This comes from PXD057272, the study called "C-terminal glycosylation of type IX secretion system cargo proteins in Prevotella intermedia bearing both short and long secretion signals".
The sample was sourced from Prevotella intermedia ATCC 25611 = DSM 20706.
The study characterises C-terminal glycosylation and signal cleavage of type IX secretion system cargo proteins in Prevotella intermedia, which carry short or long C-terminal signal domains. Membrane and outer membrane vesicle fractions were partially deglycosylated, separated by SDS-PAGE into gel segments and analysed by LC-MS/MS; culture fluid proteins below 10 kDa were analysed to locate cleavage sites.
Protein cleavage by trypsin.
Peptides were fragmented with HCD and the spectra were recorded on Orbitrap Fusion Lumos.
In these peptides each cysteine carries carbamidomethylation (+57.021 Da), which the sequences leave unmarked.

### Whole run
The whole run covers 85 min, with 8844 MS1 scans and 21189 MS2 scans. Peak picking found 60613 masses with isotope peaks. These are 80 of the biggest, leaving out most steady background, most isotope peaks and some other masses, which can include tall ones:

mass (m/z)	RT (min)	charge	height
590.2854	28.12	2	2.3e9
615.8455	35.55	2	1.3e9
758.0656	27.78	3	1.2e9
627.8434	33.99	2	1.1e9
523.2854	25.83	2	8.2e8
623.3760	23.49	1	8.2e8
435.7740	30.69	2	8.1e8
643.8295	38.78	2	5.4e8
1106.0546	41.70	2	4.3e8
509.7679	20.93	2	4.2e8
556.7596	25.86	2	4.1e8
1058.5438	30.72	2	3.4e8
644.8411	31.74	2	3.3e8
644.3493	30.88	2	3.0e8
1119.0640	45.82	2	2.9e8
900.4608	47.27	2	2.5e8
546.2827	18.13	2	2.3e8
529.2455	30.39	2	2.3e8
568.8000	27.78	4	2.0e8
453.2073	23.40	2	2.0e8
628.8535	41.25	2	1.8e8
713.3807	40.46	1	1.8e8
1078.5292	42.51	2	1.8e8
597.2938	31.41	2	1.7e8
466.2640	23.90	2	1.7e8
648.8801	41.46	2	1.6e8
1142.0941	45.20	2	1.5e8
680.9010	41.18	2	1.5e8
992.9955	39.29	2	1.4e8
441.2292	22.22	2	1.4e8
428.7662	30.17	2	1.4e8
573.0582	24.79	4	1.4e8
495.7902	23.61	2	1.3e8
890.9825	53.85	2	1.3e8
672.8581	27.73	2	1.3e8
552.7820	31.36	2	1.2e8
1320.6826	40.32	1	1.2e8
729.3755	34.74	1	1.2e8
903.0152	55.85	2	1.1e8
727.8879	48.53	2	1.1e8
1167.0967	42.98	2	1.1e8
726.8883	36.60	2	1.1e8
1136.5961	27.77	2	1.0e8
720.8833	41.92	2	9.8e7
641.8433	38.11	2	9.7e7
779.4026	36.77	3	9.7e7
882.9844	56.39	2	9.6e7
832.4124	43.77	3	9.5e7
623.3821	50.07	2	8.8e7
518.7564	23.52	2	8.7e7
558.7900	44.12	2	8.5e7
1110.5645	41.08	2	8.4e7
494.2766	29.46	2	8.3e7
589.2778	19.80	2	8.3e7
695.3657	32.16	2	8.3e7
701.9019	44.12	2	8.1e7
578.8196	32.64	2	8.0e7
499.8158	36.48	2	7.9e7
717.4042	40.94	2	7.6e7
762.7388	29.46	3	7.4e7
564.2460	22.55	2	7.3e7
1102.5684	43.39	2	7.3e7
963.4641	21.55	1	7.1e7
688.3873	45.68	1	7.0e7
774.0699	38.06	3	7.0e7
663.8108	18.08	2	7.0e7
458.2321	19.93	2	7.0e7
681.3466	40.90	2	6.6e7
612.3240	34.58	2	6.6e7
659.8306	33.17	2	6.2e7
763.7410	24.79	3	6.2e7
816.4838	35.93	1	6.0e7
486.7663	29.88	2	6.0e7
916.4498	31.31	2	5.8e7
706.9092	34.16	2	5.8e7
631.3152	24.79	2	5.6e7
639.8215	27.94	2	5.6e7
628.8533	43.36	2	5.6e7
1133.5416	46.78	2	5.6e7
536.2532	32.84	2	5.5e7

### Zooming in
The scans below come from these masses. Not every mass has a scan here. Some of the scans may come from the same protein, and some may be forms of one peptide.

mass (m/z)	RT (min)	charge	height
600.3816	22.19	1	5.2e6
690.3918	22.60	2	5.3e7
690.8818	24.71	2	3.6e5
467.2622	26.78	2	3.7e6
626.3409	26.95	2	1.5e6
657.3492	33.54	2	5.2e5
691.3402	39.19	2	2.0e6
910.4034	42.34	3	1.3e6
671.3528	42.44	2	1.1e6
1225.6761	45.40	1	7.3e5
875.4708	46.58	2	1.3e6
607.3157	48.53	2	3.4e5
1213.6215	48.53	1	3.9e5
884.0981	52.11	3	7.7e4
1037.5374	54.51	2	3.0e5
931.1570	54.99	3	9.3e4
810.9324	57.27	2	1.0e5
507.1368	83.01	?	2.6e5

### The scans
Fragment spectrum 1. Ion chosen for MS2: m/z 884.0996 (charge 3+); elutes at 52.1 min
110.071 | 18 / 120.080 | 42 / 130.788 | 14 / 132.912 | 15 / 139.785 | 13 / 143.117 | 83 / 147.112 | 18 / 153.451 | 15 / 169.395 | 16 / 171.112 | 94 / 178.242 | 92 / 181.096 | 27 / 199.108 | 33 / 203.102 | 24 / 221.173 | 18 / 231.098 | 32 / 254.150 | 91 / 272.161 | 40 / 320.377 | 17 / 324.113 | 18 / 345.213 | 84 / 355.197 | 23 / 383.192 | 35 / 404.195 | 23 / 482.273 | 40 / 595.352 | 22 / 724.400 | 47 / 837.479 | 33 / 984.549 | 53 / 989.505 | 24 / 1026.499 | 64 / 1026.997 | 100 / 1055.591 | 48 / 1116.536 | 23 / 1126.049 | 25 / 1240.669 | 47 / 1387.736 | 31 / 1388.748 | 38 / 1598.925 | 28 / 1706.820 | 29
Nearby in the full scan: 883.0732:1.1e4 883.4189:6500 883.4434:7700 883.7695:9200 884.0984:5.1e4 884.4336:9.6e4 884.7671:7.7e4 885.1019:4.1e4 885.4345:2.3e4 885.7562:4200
Interpretation: no reliable match

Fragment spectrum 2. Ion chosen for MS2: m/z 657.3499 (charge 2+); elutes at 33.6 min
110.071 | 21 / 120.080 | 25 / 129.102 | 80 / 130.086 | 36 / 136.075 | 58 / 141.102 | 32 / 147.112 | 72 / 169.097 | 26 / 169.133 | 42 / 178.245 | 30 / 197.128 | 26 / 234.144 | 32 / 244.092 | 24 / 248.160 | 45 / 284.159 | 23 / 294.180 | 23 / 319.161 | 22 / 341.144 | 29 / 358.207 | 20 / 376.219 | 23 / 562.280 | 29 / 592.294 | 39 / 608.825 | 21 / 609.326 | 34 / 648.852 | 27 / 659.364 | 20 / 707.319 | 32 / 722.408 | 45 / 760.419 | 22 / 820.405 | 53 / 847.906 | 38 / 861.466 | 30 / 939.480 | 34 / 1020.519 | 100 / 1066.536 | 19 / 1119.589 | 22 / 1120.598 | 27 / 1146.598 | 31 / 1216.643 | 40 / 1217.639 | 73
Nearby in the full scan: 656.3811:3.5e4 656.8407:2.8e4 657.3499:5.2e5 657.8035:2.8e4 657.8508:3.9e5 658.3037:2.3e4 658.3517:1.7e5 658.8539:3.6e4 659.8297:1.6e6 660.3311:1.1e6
Interpretation: PPVSILDSEQTK [99%]
Protein: Phosphoenolpyruvate carboxykinase (ATP) (pckA, A0A2G8I2L7)
Ions assigned:
ion	m/z
y_1-H2O+	129.102
y_1-NH3+	130.086
y_1+	147.112
internal-PV-CO	169.133
internal-PV	197.128
y_2+	248.160
internal-PVS	284.159
b_3+	294.180
y_3-H2O+	358.207
y_3+	376.219
y_5+	592.294
y_11++	608.825
y_6+	707.319
b_7+	722.408
y_7+	820.405
y_9+	1020.519
b_10+	1066.536
y_10+	1119.589
y_10+ isotope	1120.598
y_11+	1216.643

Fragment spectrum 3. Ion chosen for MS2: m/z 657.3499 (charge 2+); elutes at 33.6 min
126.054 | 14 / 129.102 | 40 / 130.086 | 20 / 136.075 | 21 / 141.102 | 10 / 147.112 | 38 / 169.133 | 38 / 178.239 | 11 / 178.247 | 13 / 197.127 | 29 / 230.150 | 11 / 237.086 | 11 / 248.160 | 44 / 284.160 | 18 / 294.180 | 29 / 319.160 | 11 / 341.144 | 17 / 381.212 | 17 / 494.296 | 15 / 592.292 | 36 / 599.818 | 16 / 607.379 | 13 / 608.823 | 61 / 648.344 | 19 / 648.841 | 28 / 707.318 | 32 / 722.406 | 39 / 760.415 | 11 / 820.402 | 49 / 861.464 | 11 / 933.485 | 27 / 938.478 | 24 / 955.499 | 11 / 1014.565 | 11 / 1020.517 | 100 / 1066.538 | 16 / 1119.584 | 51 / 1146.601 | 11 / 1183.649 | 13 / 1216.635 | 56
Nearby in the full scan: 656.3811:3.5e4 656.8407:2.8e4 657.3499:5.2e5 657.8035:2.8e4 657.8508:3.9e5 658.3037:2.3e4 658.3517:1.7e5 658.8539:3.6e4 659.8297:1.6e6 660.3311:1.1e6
Same precursor as scan 2 and at about the same time. Shared peaks include scan 2's y_2+, y_5+, y_6+, y_7+, y_9+, y_10+, y_11+ and y_11++.
Interpretation: PPVSILDSEQTK [99%]
Protein: Phosphoenolpyruvate carboxykinase (ATP) (pckA, A0A2G8I2L7)
Ions assigned:
ion	m/z
y_1-H2O+	129.102
y_1-NH3+	130.086
y_1+	147.112
internal-PV-CO	169.133
internal-PV	197.127
y_2-H2O+	230.150
y_2+	248.160
internal-PVS	284.160
b_3+	294.180
b_4+	381.212
b_5+	494.296
y_5+	592.292
y_11-H2O++	599.818
b_6+	607.379
y_11++	608.823
precursor-H2O++	648.344
precursor-NH3++	648.841
y_6+	707.318
b_7+	722.406
y_7+	820.402
y_8+	933.485
b_9+	938.478
y_9+	1020.517
b_10+	1066.538
y_10+	1119.584
y_11+	1216.635

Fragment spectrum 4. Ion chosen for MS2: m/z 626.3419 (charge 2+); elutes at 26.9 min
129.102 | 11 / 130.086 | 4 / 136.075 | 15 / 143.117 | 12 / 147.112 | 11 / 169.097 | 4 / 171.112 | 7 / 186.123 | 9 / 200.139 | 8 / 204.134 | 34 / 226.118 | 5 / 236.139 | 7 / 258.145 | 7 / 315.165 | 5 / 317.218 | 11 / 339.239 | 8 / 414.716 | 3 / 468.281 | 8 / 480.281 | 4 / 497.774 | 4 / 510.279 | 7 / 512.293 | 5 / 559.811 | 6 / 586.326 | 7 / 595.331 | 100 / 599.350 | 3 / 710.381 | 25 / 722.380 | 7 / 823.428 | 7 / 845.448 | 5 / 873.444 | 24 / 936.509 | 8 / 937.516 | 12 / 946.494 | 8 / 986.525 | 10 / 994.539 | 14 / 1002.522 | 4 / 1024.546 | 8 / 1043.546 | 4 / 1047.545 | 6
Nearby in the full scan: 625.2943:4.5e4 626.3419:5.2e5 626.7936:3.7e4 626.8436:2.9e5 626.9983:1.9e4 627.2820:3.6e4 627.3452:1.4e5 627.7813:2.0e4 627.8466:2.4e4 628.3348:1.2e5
Interpretation: NIQRPLSQGPAA [80%]
Protein: Phosphoenolpyruvate carboxykinase (ATP) (pckA, A0A2G8I2L7), if the peptide is right
Ions assigned:
ion	m/z
a_2+	200.139
y_3+	258.145
y_4+	315.165
b_9++	497.774
b_4+	512.293
y_8-H2O+	722.380
b_8+	937.516
b_9+	994.539
y_10+	1024.546

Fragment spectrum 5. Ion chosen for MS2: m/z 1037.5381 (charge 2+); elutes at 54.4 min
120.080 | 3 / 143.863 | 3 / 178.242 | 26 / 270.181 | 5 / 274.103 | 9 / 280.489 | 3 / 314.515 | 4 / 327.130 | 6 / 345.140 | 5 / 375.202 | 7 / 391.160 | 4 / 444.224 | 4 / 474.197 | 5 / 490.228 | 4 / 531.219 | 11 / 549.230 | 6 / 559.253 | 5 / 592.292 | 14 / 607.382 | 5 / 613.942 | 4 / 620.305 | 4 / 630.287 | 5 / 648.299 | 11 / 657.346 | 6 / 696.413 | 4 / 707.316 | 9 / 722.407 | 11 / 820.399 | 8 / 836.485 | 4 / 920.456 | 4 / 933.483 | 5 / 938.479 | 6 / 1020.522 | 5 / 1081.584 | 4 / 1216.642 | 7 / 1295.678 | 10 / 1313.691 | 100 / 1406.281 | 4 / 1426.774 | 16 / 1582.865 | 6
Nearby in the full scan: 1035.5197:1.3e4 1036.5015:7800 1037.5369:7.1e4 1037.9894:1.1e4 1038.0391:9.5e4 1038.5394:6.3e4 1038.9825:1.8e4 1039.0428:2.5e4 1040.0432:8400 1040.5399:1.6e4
Compared with scan 2, this peptide measures about 760.38 Da heavier. Shared peaks include that scan's y_5+, y_6+, y_7+, y_9+ and y_11+.
Interpretation: SADAFGVLPPVSILDSEQTK [99%]
Protein: Phosphoenolpyruvate carboxykinase (ATP) (pckA, A0A2G8I2L7)
Ions assigned:
ion	m/z
F immonium	120.080
internal-GVL	270.181
b_3+	274.103
b_4-H2O+	327.130
b_4+	345.140
internal-AFGV	375.202
internal-DAFG	391.160
b_5-H2O+	474.197
b_6-H2O+	531.219
b_6+	549.230
y_5+	592.292
internal-PPVSIL	607.382
a_7+	620.305
b_7-H2O+	630.287
b_7+	648.299
y_12++	657.346
y_6+	707.316
y_7+	820.399
y_8+	933.483
y_9+	1020.522
y_11+	1216.642
y_12-H2O+	1295.678
y_12+	1313.691
y_13+	1426.774
y_15+	1582.865

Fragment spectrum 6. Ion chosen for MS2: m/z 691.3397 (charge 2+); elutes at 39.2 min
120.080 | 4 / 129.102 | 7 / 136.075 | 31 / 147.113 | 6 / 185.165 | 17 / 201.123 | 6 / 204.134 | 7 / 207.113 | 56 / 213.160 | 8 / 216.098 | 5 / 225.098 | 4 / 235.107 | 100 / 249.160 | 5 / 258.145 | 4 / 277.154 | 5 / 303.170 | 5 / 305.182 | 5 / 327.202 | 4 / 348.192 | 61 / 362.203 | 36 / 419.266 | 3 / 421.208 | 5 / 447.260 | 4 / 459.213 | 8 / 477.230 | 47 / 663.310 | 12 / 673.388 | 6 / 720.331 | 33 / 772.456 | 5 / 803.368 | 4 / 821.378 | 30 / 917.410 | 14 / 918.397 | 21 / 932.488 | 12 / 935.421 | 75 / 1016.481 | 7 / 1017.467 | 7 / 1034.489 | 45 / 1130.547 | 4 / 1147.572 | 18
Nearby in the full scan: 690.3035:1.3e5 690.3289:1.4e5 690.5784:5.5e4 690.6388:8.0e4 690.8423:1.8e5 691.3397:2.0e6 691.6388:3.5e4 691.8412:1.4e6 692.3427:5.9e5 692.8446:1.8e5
Interpretation: AYLVNTGWN(deam)GTGK [99%]
Protein: Phosphoenolpyruvate carboxykinase (ATP) (pckA, A0A2G8I2L7)
Ions assigned:
ion	m/z
y_1-H2O+	129.102
Y immonium	136.075
y_1+	147.113
internal-LV-CO	185.165
y_2+	204.134
a_2+	207.113
internal-LV	213.160
internal-NT	216.098
b_2+	235.107
internal-YL-CO	249.160
internal-YL	277.154
y_3+	305.182
internal-LVN	327.202
b_3+	348.192
y_4+	362.203
a_4+	419.266
b_4+	447.260
y_5+	477.230
y_6+	663.310
y_7+	720.331
y_8-H2O+	803.368
y_8+	821.378
y_9-H2O+	917.410
y_9-NH3+	918.397
y_9+	935.421
y_10-H2O+	1016.481
y_10-NH3+	1017.467
y_10+	1034.489
y_11-NH3+	1130.547
y_11+	1147.572

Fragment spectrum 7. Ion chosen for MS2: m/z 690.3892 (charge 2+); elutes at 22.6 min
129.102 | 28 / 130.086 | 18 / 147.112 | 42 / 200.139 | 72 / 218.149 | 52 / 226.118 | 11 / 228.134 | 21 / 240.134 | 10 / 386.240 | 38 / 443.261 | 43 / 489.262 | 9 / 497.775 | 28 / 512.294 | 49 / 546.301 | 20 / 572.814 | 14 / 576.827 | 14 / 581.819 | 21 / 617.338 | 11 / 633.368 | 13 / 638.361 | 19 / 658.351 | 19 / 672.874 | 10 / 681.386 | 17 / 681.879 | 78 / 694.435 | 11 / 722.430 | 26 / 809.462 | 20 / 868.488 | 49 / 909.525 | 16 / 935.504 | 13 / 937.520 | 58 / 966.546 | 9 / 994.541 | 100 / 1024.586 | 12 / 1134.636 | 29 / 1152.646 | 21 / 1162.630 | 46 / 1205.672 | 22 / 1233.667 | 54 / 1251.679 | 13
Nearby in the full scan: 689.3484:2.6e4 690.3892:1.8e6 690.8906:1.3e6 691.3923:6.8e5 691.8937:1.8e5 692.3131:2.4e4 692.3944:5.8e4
Interpretation: NIQRPLSQGPAAK [99%]
Protein: Phosphoenolpyruvate carboxykinase (ATP) (pckA, A0A2G8I2L7)
Ions assigned:
ion	m/z
y_1-H2O+	129.102
y_1-NH3+	130.086
y_1+	147.112
a_2+	200.139
y_2+	218.149
internal-GPA	226.118
b_2+	228.134
internal-PAA	240.134
y_4+	386.240
y_5+	443.261
b_9-NH3++	489.262
b_9++	497.775
b_4+	512.294
b_10++	546.301
b_11-H2O++	572.814
y_11++	576.827
b_11++	581.819
b_12++	617.338
y_12++	633.368
y_7+	658.351
precursor-H2O++	681.386
precursor-NH3++	681.879
a_6+	694.435
b_6+	722.430
b_7+	809.462
y_9+	868.488
a_8+	909.525
b_8+	937.520
a_9+	966.546
b_9+	994.541
y_10+	1024.586
y_11-H2O+	1134.636
y_11+	1152.646
b_11+	1162.630
a_12+	1205.672
b_12+	1233.667

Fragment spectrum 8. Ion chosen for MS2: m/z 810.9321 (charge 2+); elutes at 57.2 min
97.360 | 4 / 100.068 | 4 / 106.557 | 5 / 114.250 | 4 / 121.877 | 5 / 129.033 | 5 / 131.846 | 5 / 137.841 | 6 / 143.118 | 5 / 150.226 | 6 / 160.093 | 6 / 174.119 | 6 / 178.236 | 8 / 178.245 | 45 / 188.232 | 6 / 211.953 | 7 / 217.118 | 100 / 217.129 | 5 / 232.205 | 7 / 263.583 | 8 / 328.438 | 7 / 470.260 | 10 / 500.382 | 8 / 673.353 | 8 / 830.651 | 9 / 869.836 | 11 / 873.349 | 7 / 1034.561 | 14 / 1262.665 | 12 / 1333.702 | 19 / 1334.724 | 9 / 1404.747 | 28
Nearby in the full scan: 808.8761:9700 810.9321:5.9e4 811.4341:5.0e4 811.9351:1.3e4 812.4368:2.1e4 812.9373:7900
Interpretation: GIIDAILNHSIDAAPT [85%]
Protein: Phosphoenolpyruvate carboxykinase (ATP) (pckA, A0A2G8I2L7)
Ions assigned:
ion	m/z
a_2+	143.118
y_2+	217.118
b_5+	470.260
b_10+	1034.561
b_12+	1262.665
b_13+	1333.702
b_14+	1404.747

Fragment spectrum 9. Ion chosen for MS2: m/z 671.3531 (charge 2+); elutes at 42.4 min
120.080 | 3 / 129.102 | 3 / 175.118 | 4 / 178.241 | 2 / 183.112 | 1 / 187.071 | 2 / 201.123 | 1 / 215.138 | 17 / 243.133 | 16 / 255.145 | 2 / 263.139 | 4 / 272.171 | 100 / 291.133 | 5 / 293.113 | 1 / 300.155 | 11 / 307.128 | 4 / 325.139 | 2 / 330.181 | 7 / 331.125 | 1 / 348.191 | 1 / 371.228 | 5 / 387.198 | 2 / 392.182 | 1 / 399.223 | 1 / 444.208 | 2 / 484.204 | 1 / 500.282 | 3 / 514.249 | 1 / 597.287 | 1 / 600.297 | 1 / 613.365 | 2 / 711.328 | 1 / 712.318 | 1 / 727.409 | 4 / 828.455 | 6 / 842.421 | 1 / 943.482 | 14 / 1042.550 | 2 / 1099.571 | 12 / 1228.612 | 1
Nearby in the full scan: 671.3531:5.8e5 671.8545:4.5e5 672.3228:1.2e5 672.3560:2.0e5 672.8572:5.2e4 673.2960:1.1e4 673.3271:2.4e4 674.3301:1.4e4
Interpretation: LEGVDTNILDPR [99%]
Protein: Phosphoenolpyruvate carboxykinase (ATP) (pckA, A0A2G8I2L7)
Ions assigned:
ion	m/z
y_1+	175.118
internal-EG	187.071
a_2+	215.138
b_2+	243.133
y_2-NH3+	255.145
y_2+	272.171
b_3+	300.155
internal-DTN	331.125
a_4+	371.228
y_3+	387.198
b_4+	399.223
internal-DTNI	444.208
y_4+	500.282
b_5+	514.249
b_6-H2O+	597.287
y_5+	613.365
b_7-H2O+	711.328
b_7-NH3+	712.318
y_6+	727.409
y_7+	828.455
b_8+	842.421
y_8+	943.482
y_9+	1042.550
y_10+	1099.571
y_11+	1228.612

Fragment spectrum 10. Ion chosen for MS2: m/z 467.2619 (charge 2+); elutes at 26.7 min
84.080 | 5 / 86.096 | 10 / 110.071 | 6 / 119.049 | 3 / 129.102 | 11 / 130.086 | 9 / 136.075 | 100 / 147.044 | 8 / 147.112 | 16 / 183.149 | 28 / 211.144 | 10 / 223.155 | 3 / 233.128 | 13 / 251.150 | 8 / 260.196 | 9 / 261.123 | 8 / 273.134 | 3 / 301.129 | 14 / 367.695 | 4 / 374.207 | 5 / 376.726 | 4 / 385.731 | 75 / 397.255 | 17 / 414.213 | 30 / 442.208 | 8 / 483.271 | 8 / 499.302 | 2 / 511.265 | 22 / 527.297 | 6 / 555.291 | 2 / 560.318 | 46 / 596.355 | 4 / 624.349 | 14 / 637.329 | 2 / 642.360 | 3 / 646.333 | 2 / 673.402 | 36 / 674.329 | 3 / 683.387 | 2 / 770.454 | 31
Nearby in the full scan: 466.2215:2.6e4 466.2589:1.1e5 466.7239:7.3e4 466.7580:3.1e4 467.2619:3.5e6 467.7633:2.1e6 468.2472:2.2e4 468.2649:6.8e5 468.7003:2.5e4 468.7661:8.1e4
Interpretation: YPIYHIK [99%]
Protein: Phosphoenolpyruvate carboxykinase (ATP) (pckA, A0A2G8I2L7)
Ions assigned:
ion	m/z
K-NH3 immonium	84.080
L/I immonium	86.096
H immonium	110.071
y_1-H2O+	129.102
y_1-NH3+	130.086
Y immonium	136.075
y_1+	147.112
internal-PI-CO	183.149
internal-PI	211.144
internal-HI-CO	223.155
a_2+	233.128
internal-HI	251.150
y_2+	260.196
b_2+	261.123
internal-YH-CO	273.134
internal-YH	301.129
b_3+	374.207
y_6++	385.731
y_3+	397.255
internal-IYH	414.213
internal-PIYH	511.265
internal-IYHI	527.297
y_4+	560.318
internal-PIYHI	624.349
a_5+	646.333
y_5+	673.402
b_5+	674.329
y_6+	770.454

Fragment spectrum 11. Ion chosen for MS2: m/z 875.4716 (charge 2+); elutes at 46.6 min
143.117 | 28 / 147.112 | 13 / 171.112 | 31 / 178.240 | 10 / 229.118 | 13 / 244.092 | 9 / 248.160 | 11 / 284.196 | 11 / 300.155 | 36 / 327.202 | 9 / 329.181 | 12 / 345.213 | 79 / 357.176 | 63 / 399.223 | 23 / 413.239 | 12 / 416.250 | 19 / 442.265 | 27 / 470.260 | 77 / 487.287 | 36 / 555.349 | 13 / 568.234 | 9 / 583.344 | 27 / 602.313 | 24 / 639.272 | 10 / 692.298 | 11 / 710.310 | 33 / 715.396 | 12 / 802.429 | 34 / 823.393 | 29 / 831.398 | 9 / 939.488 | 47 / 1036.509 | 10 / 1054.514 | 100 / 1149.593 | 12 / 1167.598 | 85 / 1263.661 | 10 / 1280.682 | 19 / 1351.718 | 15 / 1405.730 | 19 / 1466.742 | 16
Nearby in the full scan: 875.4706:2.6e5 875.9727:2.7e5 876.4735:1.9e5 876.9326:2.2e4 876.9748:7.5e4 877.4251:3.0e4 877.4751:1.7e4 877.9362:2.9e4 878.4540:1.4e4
Interpretation: GIIDAILN(deam)HSIDAAPTK [99%]
Protein: Phosphoenolpyruvate carboxykinase (ATP) (pckA, A0A2G8I2L7)
Ions assigned:
ion	m/z
a_2+	143.117
y_1+	147.112
b_2+	171.112
internal-ID	229.118
y_2+	248.160
b_3+	284.196
internal-IDA	300.155
y_3-H2O+	327.202
y_3+	345.213
b_4+	399.223
internal-IIDA	413.239
y_4+	416.250
a_5+	442.265
b_5+	470.260
y_5+	487.287
a_6+	555.349
b_6+	583.344
y_6+	602.313
y_7+	715.396
y_8+	802.429
y_9+	939.488
y_10-H2O+	1036.509
y_10+	1054.514
y_11-H2O+	1149.593
y_11+	1167.598
b_12+	1263.661
y_12+	1280.682
y_13+	1351.718
b_14+	1405.730
y_14+	1466.742

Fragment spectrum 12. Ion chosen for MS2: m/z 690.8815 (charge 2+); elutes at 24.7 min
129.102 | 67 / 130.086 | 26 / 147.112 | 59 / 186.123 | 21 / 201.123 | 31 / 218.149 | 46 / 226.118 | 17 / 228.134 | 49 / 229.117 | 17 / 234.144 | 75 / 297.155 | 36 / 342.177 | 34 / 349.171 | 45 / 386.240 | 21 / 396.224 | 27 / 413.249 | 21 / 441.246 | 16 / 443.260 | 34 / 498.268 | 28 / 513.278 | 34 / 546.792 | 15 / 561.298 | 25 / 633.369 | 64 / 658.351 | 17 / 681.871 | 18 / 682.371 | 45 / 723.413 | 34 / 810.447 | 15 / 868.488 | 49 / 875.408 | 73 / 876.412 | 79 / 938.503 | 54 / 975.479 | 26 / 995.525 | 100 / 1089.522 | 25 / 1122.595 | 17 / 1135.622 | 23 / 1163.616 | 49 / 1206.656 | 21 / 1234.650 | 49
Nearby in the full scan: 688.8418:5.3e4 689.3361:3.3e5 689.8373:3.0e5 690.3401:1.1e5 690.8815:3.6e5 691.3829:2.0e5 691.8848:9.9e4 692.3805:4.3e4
Relative to scan 7, the neutral mass is about 0.98 Da heavier. The peaks in common include that scan's y_1+, y_2+, y_4+, y_5+, y_7+, y_9+ and y_12++. Shifted by that mass: scan 7's b_2+ to 229.117, b_4+ to 513.278, b_6+ to 723.413, b_7+ to 810.447, b_8+ to 938.503.
Interpretation: N(deam)IQRPLSQGPAAK [98%]
Protein: Phosphoenolpyruvate carboxykinase (ATP) (pckA, A0A2G8I2L7)
Ions assigned:
ion	m/z
y_1-H2O+	129.102
y_1-NH3+	130.086
y_1+	147.112
a_2+	201.123
y_2+	218.149
internal-GPA	226.118
b_2+	229.117
internal-GPAA	297.155
y_4+	386.240
y_5+	443.260
b_9++	498.268
b_4+	513.278
b_10++	546.792
y_12++	633.369
y_7+	658.351
precursor-H2O++	681.871
precursor-NH3++	682.371
b_6+	723.413
b_7+	810.447
y_9+	868.488
b_8+	938.503
b_9+	995.525
y_11-NH3+	1135.622
b_11+	1163.616
a_12+	1206.656
b_12+	1234.650

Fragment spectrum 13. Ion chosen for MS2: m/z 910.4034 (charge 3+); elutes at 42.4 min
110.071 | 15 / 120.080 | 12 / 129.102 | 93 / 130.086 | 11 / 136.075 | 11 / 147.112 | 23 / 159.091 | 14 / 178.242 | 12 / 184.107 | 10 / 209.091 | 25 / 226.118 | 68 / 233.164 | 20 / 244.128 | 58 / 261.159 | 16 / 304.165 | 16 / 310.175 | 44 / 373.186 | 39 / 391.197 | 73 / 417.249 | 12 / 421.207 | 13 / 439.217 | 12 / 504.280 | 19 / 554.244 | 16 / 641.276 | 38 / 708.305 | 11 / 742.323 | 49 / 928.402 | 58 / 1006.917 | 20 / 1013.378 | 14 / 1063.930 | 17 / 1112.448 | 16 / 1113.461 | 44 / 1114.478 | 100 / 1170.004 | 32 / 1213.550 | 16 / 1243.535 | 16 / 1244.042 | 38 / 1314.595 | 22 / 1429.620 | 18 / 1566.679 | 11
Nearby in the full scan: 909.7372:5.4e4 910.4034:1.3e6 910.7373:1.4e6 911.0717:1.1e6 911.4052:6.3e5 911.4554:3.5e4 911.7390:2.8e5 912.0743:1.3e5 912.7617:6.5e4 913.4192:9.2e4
Interpretation: DKFIVDDENSHDTVWWTSDEYK [99%]
Protein: Phosphoenolpyruvate carboxykinase (ATP) (pckA, A0A2G8I2L7)
Ions assigned:
ion	m/z
H immonium	110.071
F immonium	120.080
y_1-H2O+	129.102
y_1-NH3+	130.086
Y immonium	136.075
y_1+	147.112
W immonium	159.091
b_2-H2O+	226.118
internal-FI-CO	233.164
b_2+	244.128
internal-FI	261.159
y_2+	310.175
b_3-H2O+	373.186
b_3+	391.197
y_3-H2O+	421.207
y_3+	439.217
b_4+	504.280
y_4+	554.244
y_5+	641.276
b_12++	708.305
y_6+	742.323
y_7+	928.402
y_17++	1063.930
y_18++	1113.461
y_8+	1114.478
y_19++	1170.004
y_9+	1213.550
y_20++	1243.535
y_20++ isotope	1244.042
y_10+	1314.595
y_11+	1429.620
y_12+	1566.679

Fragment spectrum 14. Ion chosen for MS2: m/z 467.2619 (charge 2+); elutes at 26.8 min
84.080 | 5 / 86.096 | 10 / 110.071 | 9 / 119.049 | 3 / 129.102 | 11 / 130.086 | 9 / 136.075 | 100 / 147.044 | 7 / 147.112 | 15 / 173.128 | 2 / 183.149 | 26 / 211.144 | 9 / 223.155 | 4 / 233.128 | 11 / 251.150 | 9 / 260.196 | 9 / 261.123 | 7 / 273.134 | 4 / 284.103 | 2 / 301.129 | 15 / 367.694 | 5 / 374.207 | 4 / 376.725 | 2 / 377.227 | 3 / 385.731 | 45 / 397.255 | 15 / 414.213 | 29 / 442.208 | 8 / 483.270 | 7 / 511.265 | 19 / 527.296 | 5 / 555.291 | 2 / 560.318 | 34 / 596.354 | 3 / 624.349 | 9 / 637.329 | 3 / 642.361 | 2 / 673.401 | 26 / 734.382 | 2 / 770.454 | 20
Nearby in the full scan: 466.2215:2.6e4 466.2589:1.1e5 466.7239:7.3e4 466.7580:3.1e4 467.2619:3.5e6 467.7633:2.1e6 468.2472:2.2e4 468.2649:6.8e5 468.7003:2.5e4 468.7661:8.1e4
Same precursor as scan 10 and at about the same time. Shared peaks include that scan's b_3+, y_1+, y_2+, y_3+, y_4+, y_5+, y_6+ and y_6++.
Interpretation: YPIYHIK [99%]
Protein: Phosphoenolpyruvate carboxykinase (ATP) (pckA, A0A2G8I2L7)
Ions assigned:
ion	m/z
K-NH3 immonium	84.080
L/I immonium	86.096
H immonium	110.071
y_1-H2O+	129.102
y_1-NH3+	130.086
Y immonium	136.075
y_1+	147.112
internal-PI-CO	183.149
internal-PI	211.144
internal-HI-CO	223.155
a_2+	233.128
internal-HI	251.150
y_2+	260.196
b_2+	261.123
internal-YH-CO	273.134
internal-YH	301.129
b_3+	374.207
y_6++	385.731
y_3+	397.255
internal-IYH	414.213
internal-PIYH	511.265
internal-IYHI	527.296
y_4+	560.318
internal-PIYHI	624.349
y_5+	673.401
y_6+	770.454

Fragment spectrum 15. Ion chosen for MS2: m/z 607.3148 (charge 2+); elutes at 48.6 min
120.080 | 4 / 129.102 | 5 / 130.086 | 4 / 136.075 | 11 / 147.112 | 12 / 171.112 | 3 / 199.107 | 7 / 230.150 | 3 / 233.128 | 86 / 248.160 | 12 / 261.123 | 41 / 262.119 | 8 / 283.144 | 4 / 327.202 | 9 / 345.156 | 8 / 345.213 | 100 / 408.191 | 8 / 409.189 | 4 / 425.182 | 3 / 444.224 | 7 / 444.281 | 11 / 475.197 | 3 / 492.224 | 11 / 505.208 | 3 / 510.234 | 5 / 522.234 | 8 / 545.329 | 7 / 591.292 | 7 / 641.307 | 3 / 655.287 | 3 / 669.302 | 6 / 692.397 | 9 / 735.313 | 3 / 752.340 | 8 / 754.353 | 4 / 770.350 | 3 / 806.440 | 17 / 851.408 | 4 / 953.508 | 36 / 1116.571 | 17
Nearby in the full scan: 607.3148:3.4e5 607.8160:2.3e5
Interpretation: PYFNFTVPTK [99%]
Protein: Phosphoenolpyruvate carboxykinase (ATP) (pckA, A0A2G8I2L7)
Ions assigned:
ion	m/z
F immonium	120.080
y_1-H2O+	129.102
y_1-NH3+	130.086
Y immonium	136.075
y_1+	147.112
internal-PT-CO	171.112
internal-PT	199.107
y_2-H2O+	230.150
a_2+	233.128
y_2+	248.160
b_2+	261.123
internal-FN	262.119
y_3-H2O+	327.202
y_3+	345.213
b_3+	408.191
internal-FNF	409.189
internal-YFN	425.182
y_4+	444.281
b_4-NH3+	505.208
internal-FNFT	510.234
b_4+	522.234
y_5+	545.329
a_5+	641.307
b_5+	669.302
y_6+	692.397
b_6-H2O+	752.340
b_6+	770.350
y_7+	806.440
b_7-H2O+	851.408
y_8+	953.508
y_9+	1116.571

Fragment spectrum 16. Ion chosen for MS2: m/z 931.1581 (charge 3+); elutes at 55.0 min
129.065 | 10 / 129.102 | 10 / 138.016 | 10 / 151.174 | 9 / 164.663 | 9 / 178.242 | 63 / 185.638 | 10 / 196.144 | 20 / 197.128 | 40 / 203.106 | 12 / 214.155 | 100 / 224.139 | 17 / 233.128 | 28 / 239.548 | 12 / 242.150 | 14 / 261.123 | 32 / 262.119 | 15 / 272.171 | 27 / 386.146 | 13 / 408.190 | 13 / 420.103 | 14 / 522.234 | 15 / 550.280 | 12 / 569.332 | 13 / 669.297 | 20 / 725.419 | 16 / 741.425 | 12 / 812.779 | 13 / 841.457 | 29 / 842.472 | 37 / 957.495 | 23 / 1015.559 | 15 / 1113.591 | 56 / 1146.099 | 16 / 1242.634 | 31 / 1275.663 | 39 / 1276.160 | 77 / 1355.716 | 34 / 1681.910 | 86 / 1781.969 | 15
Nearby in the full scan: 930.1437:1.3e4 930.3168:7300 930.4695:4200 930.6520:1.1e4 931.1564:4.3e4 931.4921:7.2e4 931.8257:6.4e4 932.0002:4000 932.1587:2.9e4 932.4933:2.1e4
Interpretation: unknown

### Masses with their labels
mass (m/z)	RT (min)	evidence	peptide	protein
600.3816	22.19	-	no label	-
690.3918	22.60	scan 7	NIQRPLSQGPAAK	pckA
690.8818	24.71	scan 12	N(deam)IQRPLSQGPAAK	pckA
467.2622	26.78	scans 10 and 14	YPIYHIK	pckA
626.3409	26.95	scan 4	NIQRPLSQGPAA (uncertain)	pckA, if the peptide is right
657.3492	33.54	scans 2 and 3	PPVSILDSEQTK	pckA
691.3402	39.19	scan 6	AYLVNTGWN(deam)GTGK	pckA
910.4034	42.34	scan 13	DKFIVDDENSHDTVWWTSDEYK	pckA
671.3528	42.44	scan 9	LEGVDTNILDPR	pckA
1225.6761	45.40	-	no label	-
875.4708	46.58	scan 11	GIIDAILN(deam)HSIDAAPTK	pckA
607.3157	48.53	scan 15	PYFNFTVPTK	pckA
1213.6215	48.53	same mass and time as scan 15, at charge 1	PYFNFTVPTK	pckA
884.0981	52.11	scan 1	no label	-
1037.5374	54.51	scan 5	SADAFGVLPPVSILDSEQTK	pckA
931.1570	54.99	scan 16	no label	-
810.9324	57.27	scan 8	GIIDAILNHSIDAAPT	pckA
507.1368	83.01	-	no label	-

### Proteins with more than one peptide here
- Scans 2, 3, 5, 6, 7, 8, 9, 10, 11, 12, 13, 14 and 15: 10 peptides of Phosphoenolpyruvate carboxykinase (ATP) (pckA, A0A2G8I2L7). These scans cover residues 66-87, 333-352, 358-377, 433-445, 454-470 and 473-494 of its 537 residues. Scan 4 may belong here too.